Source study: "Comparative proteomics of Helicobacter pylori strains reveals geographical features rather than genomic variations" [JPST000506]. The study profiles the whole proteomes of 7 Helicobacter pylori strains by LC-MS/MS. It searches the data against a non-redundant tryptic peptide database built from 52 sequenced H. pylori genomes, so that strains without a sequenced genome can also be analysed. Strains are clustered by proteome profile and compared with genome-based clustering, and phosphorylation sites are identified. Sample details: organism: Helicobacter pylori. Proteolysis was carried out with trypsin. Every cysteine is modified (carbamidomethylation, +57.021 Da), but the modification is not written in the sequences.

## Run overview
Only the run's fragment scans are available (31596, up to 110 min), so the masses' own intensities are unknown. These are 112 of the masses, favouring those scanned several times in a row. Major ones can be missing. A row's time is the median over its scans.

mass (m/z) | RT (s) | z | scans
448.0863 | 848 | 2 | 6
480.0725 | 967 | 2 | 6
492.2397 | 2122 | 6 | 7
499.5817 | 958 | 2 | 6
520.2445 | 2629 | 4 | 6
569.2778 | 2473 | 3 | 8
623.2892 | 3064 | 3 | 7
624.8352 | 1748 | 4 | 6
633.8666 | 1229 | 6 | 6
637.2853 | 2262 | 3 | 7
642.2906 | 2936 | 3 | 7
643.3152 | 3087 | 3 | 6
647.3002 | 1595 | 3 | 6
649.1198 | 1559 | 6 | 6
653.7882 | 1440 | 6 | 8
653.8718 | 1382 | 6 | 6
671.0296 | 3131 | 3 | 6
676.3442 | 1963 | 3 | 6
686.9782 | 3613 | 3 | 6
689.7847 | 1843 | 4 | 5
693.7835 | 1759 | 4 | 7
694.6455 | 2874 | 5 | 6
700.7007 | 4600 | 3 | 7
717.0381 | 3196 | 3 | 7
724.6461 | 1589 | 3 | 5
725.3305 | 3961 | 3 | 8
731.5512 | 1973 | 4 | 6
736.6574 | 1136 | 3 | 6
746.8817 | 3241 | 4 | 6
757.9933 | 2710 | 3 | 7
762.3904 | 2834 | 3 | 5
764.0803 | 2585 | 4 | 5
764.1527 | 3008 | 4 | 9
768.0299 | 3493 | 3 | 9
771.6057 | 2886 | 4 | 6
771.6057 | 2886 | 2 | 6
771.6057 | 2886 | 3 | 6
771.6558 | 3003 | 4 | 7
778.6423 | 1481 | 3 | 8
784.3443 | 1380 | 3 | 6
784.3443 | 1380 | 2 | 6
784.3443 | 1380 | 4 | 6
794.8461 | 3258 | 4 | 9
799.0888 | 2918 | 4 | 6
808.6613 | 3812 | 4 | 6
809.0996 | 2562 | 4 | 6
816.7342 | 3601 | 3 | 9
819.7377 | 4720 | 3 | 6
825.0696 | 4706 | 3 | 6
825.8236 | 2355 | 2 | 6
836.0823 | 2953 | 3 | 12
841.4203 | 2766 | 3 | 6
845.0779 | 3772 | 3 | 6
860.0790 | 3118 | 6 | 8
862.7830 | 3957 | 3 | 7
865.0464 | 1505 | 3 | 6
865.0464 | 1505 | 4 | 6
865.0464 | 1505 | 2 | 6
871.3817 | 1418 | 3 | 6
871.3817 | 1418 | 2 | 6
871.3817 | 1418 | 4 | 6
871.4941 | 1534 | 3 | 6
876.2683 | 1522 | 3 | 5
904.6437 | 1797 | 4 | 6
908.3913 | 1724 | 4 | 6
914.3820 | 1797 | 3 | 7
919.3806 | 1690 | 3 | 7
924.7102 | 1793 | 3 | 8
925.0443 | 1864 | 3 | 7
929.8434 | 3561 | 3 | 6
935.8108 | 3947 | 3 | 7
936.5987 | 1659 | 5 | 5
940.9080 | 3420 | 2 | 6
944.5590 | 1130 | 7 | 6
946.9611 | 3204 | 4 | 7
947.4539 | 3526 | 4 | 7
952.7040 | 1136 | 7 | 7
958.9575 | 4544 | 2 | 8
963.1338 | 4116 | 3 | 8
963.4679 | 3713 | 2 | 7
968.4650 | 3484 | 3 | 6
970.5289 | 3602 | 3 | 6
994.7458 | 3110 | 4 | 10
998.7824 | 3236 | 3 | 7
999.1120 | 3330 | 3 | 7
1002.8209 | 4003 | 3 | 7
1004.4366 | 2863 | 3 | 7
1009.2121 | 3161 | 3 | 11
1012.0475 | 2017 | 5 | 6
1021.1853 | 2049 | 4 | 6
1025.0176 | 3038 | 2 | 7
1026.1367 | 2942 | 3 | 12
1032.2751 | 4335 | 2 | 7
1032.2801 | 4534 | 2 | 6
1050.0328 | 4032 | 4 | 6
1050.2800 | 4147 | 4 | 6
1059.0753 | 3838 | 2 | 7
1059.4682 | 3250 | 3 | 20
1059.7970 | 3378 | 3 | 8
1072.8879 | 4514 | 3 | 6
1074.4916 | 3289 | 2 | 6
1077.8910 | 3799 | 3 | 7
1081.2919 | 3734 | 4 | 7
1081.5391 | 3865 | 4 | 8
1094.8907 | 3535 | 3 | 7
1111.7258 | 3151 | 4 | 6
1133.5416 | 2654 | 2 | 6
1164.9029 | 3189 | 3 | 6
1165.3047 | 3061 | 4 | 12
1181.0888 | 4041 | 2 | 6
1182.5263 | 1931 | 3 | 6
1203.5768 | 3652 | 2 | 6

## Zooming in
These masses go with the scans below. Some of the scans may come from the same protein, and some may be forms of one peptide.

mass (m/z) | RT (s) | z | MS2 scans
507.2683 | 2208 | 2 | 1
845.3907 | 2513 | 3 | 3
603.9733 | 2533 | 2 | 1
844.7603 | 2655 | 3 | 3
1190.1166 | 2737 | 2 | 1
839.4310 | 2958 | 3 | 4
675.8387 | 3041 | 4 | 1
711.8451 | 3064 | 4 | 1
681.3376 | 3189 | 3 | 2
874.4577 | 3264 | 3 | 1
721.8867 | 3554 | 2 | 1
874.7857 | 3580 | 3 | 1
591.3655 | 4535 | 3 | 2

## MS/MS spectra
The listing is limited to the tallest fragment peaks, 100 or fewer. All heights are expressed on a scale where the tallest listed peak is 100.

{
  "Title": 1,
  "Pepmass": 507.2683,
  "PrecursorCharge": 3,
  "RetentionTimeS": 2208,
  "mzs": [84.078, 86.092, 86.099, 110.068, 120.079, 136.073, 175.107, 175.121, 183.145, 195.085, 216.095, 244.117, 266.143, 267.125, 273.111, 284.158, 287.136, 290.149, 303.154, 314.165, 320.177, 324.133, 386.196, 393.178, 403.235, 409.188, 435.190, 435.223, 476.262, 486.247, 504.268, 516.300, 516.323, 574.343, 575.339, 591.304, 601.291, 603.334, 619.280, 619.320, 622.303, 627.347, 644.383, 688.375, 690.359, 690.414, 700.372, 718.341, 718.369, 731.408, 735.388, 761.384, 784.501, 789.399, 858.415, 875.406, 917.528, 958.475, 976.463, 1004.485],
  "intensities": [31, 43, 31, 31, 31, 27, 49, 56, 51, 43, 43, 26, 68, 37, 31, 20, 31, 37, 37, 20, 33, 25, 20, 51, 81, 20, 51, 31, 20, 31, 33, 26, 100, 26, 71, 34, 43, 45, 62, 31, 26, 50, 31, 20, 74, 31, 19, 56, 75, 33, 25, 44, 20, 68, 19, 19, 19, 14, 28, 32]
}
Proposed peptide: DYRPSVASQILDR 99%
From: Penicillin binding protein (pbp1, A9ZLX3)
What each peak is: L/I immonium at 86.099, Y immonium at 136.073, y1 at 175.121, int PSV at 284.158, int ASQ at 287.136, y2 at 290.149, y3-NH3 at 386.196, y3 at 403.235, b3 at 435.190, int YRPS at 504.268, y4 at 516.323, b5-H2O at 601.291, b5 at 619.280, y5-NH3 at 627.347, y5 at 644.383, a6 at 690.359, b6-H2O at 700.372, b6 at 718.341, y6 at 731.408, b7 at 789.399, b8-H2O at 858.415, b9 at 1004.485

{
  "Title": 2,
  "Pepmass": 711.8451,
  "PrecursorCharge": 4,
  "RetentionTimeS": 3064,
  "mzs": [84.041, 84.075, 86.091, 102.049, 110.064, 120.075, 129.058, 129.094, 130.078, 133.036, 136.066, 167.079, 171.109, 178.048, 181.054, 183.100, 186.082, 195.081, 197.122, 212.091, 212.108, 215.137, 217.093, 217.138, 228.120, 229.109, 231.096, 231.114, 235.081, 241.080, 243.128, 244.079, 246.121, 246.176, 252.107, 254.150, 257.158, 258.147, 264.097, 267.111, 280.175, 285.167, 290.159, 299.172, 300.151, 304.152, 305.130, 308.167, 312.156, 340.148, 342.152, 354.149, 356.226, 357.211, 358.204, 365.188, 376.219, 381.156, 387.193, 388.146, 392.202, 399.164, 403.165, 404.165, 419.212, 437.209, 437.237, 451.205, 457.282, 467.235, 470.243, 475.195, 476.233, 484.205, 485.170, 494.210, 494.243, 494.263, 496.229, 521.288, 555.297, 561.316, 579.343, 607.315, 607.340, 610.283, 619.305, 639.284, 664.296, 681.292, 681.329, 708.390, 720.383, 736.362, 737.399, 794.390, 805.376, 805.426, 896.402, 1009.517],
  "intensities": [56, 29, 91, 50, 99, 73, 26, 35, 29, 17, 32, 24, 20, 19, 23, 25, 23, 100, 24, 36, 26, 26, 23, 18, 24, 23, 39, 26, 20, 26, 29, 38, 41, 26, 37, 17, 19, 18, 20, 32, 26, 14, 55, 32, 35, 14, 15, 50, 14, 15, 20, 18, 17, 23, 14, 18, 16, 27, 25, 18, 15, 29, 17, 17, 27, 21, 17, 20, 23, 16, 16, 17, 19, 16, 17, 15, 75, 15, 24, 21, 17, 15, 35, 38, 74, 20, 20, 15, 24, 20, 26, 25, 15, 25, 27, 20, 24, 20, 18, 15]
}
Proposed peptide: HGIEGIECLEEFDPNFHNAIM[Oxidation]QVK selected as M+1 65%; or HGIEGIECLEEFDPNFHN[Deamidated]AIM[Oxidation]QVK 5%; or HGIEGIECLEEFDPN[Deamidated]FHNAIM[Oxidation]QVK 5%
From: Protein GrpE (grpE, A0AAE7DTC8), if the peptide is right
What each peak is, taking the likeliest candidate: b2 at 195.081, y2 at 246.176, a3 at 280.175, b3-H2O at 290.159, int NAI at 299.172, int GIE at 300.151, b6++ at 304.152, b3 at 308.167, y3-H2O at 356.226, y3-NH3 at 357.211, int IEC at 403.165, b4-H2O at 419.212, b4 at 437.209, y8-NH3++ at 470.243, b5-H2O at 476.233, b5 at 494.243, b9-H2O++ at 496.229, y4 at 521.288, b6 at 607.315, b7 at 736.362, b8 at 896.402, b9 at 1009.517

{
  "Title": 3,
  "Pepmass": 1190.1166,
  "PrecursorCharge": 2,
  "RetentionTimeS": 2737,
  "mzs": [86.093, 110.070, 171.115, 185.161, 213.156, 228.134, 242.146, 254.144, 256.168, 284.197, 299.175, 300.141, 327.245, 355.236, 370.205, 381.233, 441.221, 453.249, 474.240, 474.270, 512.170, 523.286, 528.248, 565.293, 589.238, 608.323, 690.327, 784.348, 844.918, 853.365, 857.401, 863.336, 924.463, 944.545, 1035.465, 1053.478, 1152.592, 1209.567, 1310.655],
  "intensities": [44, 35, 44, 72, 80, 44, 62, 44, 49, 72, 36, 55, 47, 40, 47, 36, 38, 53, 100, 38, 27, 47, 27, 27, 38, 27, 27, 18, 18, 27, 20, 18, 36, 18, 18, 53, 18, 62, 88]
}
Proposed peptide: LVAAINAVTSETGVEAYTDQNGR 90%
From: a variant or close relative of Flagellin A (flaA, P0A0S1)
What each peak is: a2 at 185.161, b2 at 213.156, int VAA at 242.146, int AAI at 256.168, b3 at 284.197, int AIN at 299.175, a4 at 327.245, b4 at 355.236, int AAIN at 370.205, y4 at 474.240, y6 at 690.327, y7 at 853.365, y9-H2O at 1035.465, y9 at 1053.478, b12-H2O at 1152.592, y11 at 1209.567

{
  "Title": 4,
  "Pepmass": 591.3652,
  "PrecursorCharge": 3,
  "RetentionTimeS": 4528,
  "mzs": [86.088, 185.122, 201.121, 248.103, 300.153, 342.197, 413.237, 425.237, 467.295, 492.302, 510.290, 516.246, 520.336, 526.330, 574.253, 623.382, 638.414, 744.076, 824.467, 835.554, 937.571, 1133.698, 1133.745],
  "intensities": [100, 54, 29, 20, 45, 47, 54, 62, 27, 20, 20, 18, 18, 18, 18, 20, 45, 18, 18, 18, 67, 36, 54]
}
Proposed peptide: IALDLLPVIDALLGAHK 90%
From: a variant or close relative of Protein GrpE (grpE, A0AAE7DTC8)
What each peak is: b2 at 185.122, b4 at 413.237, y14+++ at 492.302, y10-NH3++ at 510.290, b5 at 526.330, y6 at 638.414, y8 at 824.467, b8 at 835.554, y9 at 937.571, y11 at 1133.698

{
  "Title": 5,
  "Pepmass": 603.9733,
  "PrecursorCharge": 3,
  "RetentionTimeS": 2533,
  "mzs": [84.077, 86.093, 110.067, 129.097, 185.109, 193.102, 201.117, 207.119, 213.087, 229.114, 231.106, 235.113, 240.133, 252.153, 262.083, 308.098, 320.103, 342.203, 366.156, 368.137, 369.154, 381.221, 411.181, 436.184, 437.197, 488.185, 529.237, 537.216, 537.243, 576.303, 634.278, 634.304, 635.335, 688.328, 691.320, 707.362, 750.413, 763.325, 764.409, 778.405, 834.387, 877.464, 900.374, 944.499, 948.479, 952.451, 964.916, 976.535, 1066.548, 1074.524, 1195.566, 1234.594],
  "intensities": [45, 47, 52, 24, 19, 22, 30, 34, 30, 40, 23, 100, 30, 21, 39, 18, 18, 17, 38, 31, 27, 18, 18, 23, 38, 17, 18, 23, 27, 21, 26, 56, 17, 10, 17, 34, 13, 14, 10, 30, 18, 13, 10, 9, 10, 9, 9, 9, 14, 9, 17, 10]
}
Proposed peptide: DLLPHMAVVAEPTCEK 99%
From: Succinyl-diaminopimelate desuccinylase (dapE, A0AAE7PE17)
What each peak is: L/I immonium at 86.093, a2 at 201.117, b2 at 229.114, b3 at 342.203, int PHM at 366.156, y3 at 436.184, int PHMA at 437.197, int EPTC at 488.185, y4 at 537.243, b5 at 576.303, y5 at 634.278, int PHMAVV at 635.335, b6 at 707.362, y6 at 763.325, b7 at 778.405, y7 at 834.387, b8 at 877.464, b9 at 976.535, y11 at 1234.594

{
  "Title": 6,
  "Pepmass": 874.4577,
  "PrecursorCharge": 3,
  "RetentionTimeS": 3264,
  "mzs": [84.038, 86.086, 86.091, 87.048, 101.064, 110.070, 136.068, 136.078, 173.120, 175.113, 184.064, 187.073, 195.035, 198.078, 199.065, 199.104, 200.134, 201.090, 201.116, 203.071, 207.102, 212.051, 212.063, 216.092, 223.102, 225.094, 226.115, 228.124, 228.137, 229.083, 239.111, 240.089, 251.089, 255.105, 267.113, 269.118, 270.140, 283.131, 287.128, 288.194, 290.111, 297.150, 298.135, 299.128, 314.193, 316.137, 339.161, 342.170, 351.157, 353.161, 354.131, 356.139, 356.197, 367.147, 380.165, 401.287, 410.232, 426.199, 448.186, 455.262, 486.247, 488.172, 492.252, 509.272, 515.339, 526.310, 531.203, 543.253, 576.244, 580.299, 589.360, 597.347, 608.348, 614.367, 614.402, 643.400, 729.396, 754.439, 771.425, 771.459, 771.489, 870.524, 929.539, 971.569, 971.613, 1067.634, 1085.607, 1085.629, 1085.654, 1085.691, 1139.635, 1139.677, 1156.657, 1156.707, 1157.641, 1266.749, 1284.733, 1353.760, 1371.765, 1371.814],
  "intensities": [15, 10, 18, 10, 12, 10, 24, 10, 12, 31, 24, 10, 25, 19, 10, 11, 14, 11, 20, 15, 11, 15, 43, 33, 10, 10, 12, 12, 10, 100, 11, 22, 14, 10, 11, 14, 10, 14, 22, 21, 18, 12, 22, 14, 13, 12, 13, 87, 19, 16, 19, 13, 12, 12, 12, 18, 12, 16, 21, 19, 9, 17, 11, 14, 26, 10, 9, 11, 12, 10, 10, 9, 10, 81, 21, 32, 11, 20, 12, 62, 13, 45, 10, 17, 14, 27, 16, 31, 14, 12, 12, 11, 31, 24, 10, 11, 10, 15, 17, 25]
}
Proposed peptide: NNILAQSGSYAMSQANTVQQNILR 99%
From: Flagellin A (flaA, P0A0S1)
What each peak is: Y immonium at 136.078, y1 at 175.113, b2-NH3 at 212.063, y2 at 288.194, a3 at 314.193, b3 at 342.170, int VQQ at 356.197, y3 at 401.287, b4 at 455.262, b5-NH3 at 509.272, y4 at 515.339, b5 at 526.310, y5 at 643.400, y6-NH3 at 754.439, y6 at 771.459, y7 at 870.524, y8 at 971.569, y9-H2O at 1067.634, y9 at 1085.607, y10-NH3 at 1139.635, y10 at 1156.657, y10 isotope at 1157.641, y11-H2O at 1266.749, y11 at 1284.733, y12-H2O at 1353.760, y12 at 1371.765

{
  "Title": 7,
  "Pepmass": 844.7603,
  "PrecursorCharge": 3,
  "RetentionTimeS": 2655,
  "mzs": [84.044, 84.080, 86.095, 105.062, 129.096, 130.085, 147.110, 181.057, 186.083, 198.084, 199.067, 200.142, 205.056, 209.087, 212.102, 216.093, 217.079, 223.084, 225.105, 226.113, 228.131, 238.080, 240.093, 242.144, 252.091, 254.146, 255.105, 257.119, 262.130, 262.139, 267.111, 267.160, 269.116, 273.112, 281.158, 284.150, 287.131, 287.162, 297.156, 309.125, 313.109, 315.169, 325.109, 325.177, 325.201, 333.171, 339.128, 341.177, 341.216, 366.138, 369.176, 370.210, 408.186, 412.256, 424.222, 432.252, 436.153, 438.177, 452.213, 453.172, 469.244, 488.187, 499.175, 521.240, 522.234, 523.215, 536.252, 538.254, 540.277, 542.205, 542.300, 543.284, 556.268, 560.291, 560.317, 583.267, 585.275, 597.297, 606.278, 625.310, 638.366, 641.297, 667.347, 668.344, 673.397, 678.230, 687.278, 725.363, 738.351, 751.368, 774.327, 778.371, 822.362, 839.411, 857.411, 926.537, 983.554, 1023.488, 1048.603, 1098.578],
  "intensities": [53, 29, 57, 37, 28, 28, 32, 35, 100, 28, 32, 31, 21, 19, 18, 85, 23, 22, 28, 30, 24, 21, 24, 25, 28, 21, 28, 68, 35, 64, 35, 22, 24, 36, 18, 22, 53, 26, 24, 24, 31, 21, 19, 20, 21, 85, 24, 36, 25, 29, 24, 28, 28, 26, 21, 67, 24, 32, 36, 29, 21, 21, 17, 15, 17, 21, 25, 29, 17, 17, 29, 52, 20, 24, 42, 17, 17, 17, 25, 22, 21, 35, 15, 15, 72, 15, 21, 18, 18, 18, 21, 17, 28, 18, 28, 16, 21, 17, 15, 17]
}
Proposed peptide: SQANSLGQAIANTNDGM[Oxidation]GIIQVADK 90%
From: a variant or close relative of Flagellin A (flaA, P0A0S1)
What each peak is: Q-NH3 immonium at 84.044, K-NH3 immonium at 84.080, L/I immonium at 86.095, y1-NH3 at 130.085, y1 at 147.110, b2-H2O at 198.084, b2-NH3 at 199.067, b2 at 216.093, int ANS-H2O at 255.105, int GQA at 257.119, y2 at 262.139, b3-H2O at 269.116, int ANS at 273.112, b3 at 287.131, y3-H2O at 315.169, y3 at 333.171, int IQV at 341.216, int GIIQ at 412.256, y4 at 432.252, b5 at 488.187, y5-H2O at 542.300, y5-NH3 at 543.284, y5 at 560.291, b6-H2O at 583.267, b7-NH3 at 641.297, y6 at 673.397, b9-H2O at 839.411, b9 at 857.411, b11-H2O at 1023.488, y11-CH4SO at 1098.578

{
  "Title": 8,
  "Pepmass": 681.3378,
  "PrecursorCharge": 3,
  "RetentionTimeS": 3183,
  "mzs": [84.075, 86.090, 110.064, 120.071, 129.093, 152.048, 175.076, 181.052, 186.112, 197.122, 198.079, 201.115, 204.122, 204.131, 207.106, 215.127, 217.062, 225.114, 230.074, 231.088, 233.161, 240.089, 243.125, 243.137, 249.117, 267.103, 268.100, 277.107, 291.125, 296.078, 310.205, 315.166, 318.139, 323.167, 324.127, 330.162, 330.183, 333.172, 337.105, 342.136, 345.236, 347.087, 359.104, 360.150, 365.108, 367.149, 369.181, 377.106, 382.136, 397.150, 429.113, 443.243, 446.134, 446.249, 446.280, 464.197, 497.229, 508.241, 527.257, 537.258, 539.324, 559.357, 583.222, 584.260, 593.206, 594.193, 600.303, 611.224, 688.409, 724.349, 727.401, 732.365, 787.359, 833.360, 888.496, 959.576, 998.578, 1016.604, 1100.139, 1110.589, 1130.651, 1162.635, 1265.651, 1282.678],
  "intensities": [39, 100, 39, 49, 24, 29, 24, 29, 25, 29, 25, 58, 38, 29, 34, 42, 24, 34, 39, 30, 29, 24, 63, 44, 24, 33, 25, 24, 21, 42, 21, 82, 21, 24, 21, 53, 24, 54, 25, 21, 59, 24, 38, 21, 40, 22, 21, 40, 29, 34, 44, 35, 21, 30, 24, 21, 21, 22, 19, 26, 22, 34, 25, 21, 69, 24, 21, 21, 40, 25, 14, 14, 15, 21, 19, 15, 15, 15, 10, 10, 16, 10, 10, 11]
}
Proposed peptide: DNM[Oxidation]SFISTGGGASLELLEGK 99%
From: Phosphoglycerate kinase (pgk, P56154)
What each peak is: y2 at 204.131, y4-NH3++ at 215.127, b2 at 230.074, y3-H2O at 315.166, int SLE at 330.162, y3 at 333.172, b3-H2O at 359.104, b3 at 377.106, int M[Oxidation]SF at 382.136, int SLEL at 443.243, b4-H2O at 446.134, y4 at 446.249, y5 at 559.357, b5-H2O at 593.206, b5-NH3 at 594.193, b5 at 611.224, y6 at 688.409, y8 at 888.496, y9 at 959.576, y10-H2O at 998.578

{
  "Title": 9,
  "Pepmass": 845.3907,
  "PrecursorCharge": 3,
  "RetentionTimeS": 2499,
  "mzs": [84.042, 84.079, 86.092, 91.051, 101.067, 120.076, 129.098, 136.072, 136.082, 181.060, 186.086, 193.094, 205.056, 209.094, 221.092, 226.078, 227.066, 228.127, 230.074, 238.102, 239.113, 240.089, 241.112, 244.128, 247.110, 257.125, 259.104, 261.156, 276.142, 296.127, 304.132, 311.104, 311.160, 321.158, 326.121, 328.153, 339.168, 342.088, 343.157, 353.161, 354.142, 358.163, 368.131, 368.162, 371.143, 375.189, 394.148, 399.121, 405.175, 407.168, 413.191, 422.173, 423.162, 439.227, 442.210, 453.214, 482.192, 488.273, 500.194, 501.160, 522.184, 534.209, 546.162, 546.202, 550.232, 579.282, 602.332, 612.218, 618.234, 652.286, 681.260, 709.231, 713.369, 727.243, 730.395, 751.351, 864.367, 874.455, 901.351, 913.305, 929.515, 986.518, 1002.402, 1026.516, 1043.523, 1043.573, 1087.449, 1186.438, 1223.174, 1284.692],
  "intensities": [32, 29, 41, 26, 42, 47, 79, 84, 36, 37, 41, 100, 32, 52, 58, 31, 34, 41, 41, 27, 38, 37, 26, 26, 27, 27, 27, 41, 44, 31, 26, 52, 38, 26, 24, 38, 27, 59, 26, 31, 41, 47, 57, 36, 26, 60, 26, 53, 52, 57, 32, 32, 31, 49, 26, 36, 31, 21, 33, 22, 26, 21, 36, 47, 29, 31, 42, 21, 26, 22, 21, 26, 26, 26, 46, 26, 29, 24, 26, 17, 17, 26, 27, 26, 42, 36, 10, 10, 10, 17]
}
Proposed peptide: EDDGFYM[Oxidation]GVGYQIGGAQQNINNK 90%
From: Outer membrane protein (BB406_03575, A0AAE5NYF9)
What each peak is: K-NH3 immonium at 84.079, int GGA at 186.086, b2-H2O at 227.066, y2-NH3 at 244.128, int GAQ at 257.125, y2 at 261.156, int M[Oxidation]GV at 304.132, b3-H2O at 342.088, y3-NH3 at 358.163, int YM[Oxidation]G at 368.131, int GFY at 368.162, y3 at 375.189, b4-H2O at 399.121, int AQQN at 442.210, y4 at 488.273, b5-H2O at 546.202, y5 at 602.332, b6-H2O at 709.231, y6-NH3 at 713.369, b6 at 727.243, y6 at 730.395, b8-H2O at 913.305, y8 at 929.515, y9 at 986.518, y10-NH3 at 1026.516, y10 at 1043.523, b10 at 1087.449, y12 at 1284.692

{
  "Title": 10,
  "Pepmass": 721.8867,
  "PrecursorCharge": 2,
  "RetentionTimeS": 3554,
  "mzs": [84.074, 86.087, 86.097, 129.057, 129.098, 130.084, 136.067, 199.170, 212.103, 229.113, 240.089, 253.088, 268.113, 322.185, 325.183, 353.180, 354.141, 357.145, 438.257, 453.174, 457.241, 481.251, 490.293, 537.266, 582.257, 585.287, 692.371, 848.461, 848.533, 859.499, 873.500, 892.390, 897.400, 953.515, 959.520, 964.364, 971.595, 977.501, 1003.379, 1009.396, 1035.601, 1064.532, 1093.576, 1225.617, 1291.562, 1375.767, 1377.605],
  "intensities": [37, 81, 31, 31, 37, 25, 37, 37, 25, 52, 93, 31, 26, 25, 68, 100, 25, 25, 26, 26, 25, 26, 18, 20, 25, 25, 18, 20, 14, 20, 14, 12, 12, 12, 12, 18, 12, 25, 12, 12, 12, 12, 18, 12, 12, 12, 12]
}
Proposed peptide: [Gln->pyro-Glu]-QQLIEGVSDLMVK 99%
From: Tautomerase (B0X64_07540, A0A086RNY5) (or a close relative)
What each peak is: L/I immonium at 86.097, y1-NH3 at 130.084, a2 at 212.103, b2 at 240.089, a3 at 325.183, b3 at 353.180, y4 at 490.293, y10-NH3++ at 537.266, y6 at 692.371, y8 at 848.461, y9-H2O at 959.520, y9 at 977.501

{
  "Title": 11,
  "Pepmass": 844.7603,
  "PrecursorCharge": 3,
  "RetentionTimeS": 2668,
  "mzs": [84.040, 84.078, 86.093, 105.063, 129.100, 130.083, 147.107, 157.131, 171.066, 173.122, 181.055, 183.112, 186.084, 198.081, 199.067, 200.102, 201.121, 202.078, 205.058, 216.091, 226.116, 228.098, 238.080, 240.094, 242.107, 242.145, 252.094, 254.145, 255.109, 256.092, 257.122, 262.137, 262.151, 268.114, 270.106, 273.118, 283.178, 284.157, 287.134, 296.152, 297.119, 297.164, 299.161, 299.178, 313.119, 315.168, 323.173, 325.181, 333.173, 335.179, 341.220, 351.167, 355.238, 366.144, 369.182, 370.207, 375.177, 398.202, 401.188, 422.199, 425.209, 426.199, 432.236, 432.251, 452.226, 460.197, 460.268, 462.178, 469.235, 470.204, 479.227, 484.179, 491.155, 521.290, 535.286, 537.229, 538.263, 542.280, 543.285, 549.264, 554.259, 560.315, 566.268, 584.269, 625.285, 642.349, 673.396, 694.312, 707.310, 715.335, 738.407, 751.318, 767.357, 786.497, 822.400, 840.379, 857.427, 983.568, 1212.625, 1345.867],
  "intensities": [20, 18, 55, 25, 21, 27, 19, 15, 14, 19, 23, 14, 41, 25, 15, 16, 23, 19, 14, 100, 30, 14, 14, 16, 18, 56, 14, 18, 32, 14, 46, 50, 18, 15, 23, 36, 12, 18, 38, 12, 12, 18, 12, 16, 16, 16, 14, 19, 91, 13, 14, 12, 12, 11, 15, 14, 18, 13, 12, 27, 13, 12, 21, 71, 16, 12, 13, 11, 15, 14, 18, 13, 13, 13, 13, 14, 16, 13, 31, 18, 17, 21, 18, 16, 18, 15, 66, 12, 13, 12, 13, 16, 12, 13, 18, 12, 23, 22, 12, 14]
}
Same precursor as scan 7 and at about the same time. The peaks in common include scan 7's b2, b3, b9, y2, y3, y4 and y6.
Proposed peptide: SQANSLGQAIANTNDGM[Oxidation]GIIQVADK 90%
From: a variant or close relative of Flagellin A (flaA, P0A0S1)
What each peak is: y1-NH3 at 130.083, b2-H2O at 198.081, b2-NH3 at 199.067, b2 at 216.091, int ANS-H2O at 255.109, y2 at 262.137, b3-NH3 at 270.106, int ANS at 273.118, b3 at 287.134, int LGQ at 299.178, y3-H2O at 315.168, y3 at 333.173, int IQV at 341.220, int IIQ at 355.238, int LGQA at 370.207, int GM[Oxidation]GI at 375.177, b4 at 401.188, y4 at 432.251, b5-H2O at 470.204, y5-H2O at 542.280, y5-NH3 at 543.285, y5 at 560.315, b6-NH3 at 584.269, y6 at 673.396, y7 at 786.497, b9-NH3 at 840.379, b9 at 857.427, y10-CH4SO at 983.568, y12-CH4SO at 1212.625

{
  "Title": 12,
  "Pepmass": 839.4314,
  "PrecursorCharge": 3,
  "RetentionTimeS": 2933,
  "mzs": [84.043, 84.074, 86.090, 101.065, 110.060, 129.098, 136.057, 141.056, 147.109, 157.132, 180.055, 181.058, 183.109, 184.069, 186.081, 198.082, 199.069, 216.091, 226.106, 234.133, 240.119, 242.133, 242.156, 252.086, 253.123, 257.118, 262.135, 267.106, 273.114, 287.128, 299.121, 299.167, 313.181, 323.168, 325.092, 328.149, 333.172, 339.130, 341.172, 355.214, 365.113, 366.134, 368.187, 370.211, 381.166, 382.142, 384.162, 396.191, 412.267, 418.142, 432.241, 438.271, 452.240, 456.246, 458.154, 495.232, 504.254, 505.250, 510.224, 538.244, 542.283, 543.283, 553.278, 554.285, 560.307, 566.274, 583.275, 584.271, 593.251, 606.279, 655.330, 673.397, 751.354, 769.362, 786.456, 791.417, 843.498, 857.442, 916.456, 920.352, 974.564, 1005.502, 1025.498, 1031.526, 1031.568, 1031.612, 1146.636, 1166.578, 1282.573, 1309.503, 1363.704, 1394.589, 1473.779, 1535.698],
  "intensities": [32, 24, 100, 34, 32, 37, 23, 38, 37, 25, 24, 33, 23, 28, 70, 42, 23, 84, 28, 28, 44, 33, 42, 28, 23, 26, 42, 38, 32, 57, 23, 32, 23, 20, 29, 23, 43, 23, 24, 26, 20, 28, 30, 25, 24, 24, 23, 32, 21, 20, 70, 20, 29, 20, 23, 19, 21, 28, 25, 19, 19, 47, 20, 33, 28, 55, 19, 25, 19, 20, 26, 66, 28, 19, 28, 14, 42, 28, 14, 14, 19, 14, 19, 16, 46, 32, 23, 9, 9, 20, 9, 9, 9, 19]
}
Compared with scan 7, this peptide measures about 15.99 Da lighter. Shared peaks include scan 7's b2, b3, y1, y2, y3, y4 and y6.
Proposed peptide: SQANSLGQAIANTNDGMGIIQVADK 99%
From: a variant or close relative of Flagellin A (flaA, P0A0S1)
What each peak is: Q-NH3 immonium at 84.043, y1-H2O at 129.098, y1 at 147.109, b2-H2O at 198.082, b2-NH3 at 199.069, b2 at 216.091, int GQA at 257.118, y2 at 262.135, int ANS at 273.114, b3 at 287.128, int LGQ at 299.167, int QAI at 313.181, y3 at 333.172, int LGQA at 370.211, b4-NH3 at 384.162, int NDGM at 418.142, y4 at 432.241, y5-H2O at 542.283, y5-NH3 at 543.283, y5 at 560.307, b6-H2O at 583.275, b6-NH3 at 584.271, y6 at 673.397, b8-NH3 at 769.362, y7 at 786.456, y8 at 843.498, b9 at 857.442, y9 at 974.564, y10 at 1031.568

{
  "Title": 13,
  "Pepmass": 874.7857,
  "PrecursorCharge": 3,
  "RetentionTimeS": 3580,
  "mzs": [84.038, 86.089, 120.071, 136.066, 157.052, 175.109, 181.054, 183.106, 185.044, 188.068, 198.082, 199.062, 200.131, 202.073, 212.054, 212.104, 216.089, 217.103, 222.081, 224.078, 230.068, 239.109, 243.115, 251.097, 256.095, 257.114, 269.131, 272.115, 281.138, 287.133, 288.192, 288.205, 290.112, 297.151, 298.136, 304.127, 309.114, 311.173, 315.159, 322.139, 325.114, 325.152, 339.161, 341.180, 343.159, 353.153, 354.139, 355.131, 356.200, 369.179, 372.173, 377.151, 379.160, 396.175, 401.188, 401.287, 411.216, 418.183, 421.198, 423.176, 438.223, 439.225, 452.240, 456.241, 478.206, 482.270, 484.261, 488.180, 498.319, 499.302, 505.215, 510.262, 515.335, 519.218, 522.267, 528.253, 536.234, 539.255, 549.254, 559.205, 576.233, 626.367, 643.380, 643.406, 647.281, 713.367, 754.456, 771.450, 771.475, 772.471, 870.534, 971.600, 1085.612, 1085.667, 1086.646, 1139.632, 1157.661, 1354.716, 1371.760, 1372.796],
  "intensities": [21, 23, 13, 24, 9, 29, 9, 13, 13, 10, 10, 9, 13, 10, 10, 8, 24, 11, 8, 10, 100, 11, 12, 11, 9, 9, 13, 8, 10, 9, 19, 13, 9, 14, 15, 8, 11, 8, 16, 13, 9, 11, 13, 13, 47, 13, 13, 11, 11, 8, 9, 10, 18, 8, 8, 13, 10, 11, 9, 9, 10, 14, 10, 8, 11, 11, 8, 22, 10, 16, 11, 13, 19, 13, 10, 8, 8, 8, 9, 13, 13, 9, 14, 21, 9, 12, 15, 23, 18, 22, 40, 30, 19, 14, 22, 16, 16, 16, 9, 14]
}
Against scan 6, the neutral mass is about 0.98 Da heavier. Shared peaks include that scan's y3, y4, y6, y7, y9 and y12. Shifted by that mass: that scan's b3 to 343.159, b4 to 456.241.
Proposed peptide: NN[Deamidated]ILAQSGSYAMSQANTVQQNILR 75%; or N[Deamidated]NILAQSGSYAMSQANTVQQNILR 25%
From: Flagellin A (flaA, P0A0S1)
What each peak is, taking the likeliest candidate: b2 at 230.068, int AQS-H2O at 269.131, int AQS at 287.133, y2 at 288.205, int SYA-H2O at 304.127, a3 at 315.159, int SYA at 322.139, b3-H2O at 325.152, b3 at 343.159, int VQQ at 356.200, int GSYA at 379.160, y3 at 401.287, int AMSQ at 418.183, b4-H2O at 438.223, b4-NH3 at 439.225, b4 at 456.241, int QQNI at 484.261, y4-NH3 at 498.319, b5-NH3 at 510.262, y4 at 515.335, y5-NH3 at 626.367, y5 at 643.380, y6 at 771.450, y7 at 870.534, y8 at 971.600, y9 at 1085.612, y10-NH3 at 1139.632, y12-NH3 at 1354.716, y12 at 1371.760

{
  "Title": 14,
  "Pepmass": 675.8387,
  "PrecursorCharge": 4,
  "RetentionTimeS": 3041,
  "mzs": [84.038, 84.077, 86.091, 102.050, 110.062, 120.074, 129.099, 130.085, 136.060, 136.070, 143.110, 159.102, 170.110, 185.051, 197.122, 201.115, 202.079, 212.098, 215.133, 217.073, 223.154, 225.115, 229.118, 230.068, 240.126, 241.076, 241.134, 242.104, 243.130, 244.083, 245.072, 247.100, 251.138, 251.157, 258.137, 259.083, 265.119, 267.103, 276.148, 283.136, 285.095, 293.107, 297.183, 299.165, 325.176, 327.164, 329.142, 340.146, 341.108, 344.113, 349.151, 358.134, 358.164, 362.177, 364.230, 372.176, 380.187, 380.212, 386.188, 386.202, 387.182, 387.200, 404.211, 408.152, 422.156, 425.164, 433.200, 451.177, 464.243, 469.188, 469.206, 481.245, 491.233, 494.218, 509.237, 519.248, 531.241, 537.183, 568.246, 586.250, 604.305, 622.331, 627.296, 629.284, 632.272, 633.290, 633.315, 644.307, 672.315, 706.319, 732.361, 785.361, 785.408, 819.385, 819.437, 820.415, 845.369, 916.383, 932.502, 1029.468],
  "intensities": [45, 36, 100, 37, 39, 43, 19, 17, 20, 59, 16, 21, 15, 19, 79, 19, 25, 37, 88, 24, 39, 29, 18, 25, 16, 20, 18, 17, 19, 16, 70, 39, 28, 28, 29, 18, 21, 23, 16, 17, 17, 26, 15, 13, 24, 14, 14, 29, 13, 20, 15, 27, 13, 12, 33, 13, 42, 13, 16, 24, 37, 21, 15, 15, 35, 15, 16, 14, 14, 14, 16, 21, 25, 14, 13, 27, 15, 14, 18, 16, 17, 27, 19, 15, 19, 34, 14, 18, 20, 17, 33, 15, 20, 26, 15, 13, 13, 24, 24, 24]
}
Proposed peptide: ELDEYEELHLPNATLISVNDQEK selected as M+1 70%; or ELDEYEELHLPN[Deamidated]ATLISVNDQEK 20%
From: Rhodanese-like domain-containing protein (ECC12_05255, A0A438PSP6)
What each peak is, taking the likeliest candidate: y1-NH3 at 130.085, a2 at 215.133, b2-H2O at 225.115, b2 at 243.130, y2-H2O at 258.137, y2 at 276.148, b3-H2O at 340.146, int NDQ at 358.134, b3 at 358.164, int EEL at 372.176, y3-H2O at 386.202, y3-NH3 at 387.182, y3 at 404.211, int EYE at 422.156, b4-H2O at 469.188, int EELH at 509.237, y4 at 519.248, int DEYE at 537.183, b10-H2O++ at 627.296, b5-H2O at 632.272, y5 at 633.290, y6 at 732.361, y7 at 819.385, y8 at 932.502

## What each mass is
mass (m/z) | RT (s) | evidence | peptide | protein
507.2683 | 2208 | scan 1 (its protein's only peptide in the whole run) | DYRPSVASQILDR | pbp1 (rests on one peptide)
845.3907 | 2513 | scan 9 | EDDGFYM[Oxidation]GVGYQIGGAQQNINNK | Outer membrane protein (A0AAE5NYF9)
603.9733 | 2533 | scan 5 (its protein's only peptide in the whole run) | DLLPHMAVVAEPTCEK | dapE (rests on one peptide)
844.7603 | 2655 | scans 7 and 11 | SQANSLGQAIANTNDGM[Oxidation]GIIQVADK | a variant or close relative of flaA
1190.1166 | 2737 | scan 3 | LVAAINAVTSETGVEAYTDQNGR | a variant or close relative of flaA
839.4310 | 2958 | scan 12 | SQANSLGQAIANTNDGMGIIQVADK | a variant or close relative of flaA
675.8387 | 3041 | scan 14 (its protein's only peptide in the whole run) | ELDEYEELHLPNATLISVNDQEK selected as M+1 (uncertain) | Rhodanese-like domain-containing protein (A0A438PSP6) (rests on one peptide)
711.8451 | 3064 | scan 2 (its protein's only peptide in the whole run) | HGIEGIECLEEFDPNFHNAIM[Oxidation]QVK selected as M+1 (uncertain) | grpE, if the peptide is right (rests on one peptide)
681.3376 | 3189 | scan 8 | DNM[Oxidation]SFISTGGGASLELLEGK | pgk
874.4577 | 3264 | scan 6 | NNILAQSGSYAMSQANTVQQNILR | flaA
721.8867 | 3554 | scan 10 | [Gln->pyro-Glu]-QQLIEGVSDLMVK | Tautomerase (A0A086RNY5) (or a close relative)
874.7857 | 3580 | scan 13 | NN[Deamidated]ILAQSGSYAMSQANTVQQNILR (site uncertain) | flaA
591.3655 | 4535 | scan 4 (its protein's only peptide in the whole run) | IALDLLPVIDALLGAHK | a variant or close relative of grpE (rests on one peptide)

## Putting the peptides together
- Scans 3, 6, 7, 11, 12 and 13: 3 peptides of Flagellin A (flaA, P0A0S1) or of its close relatives.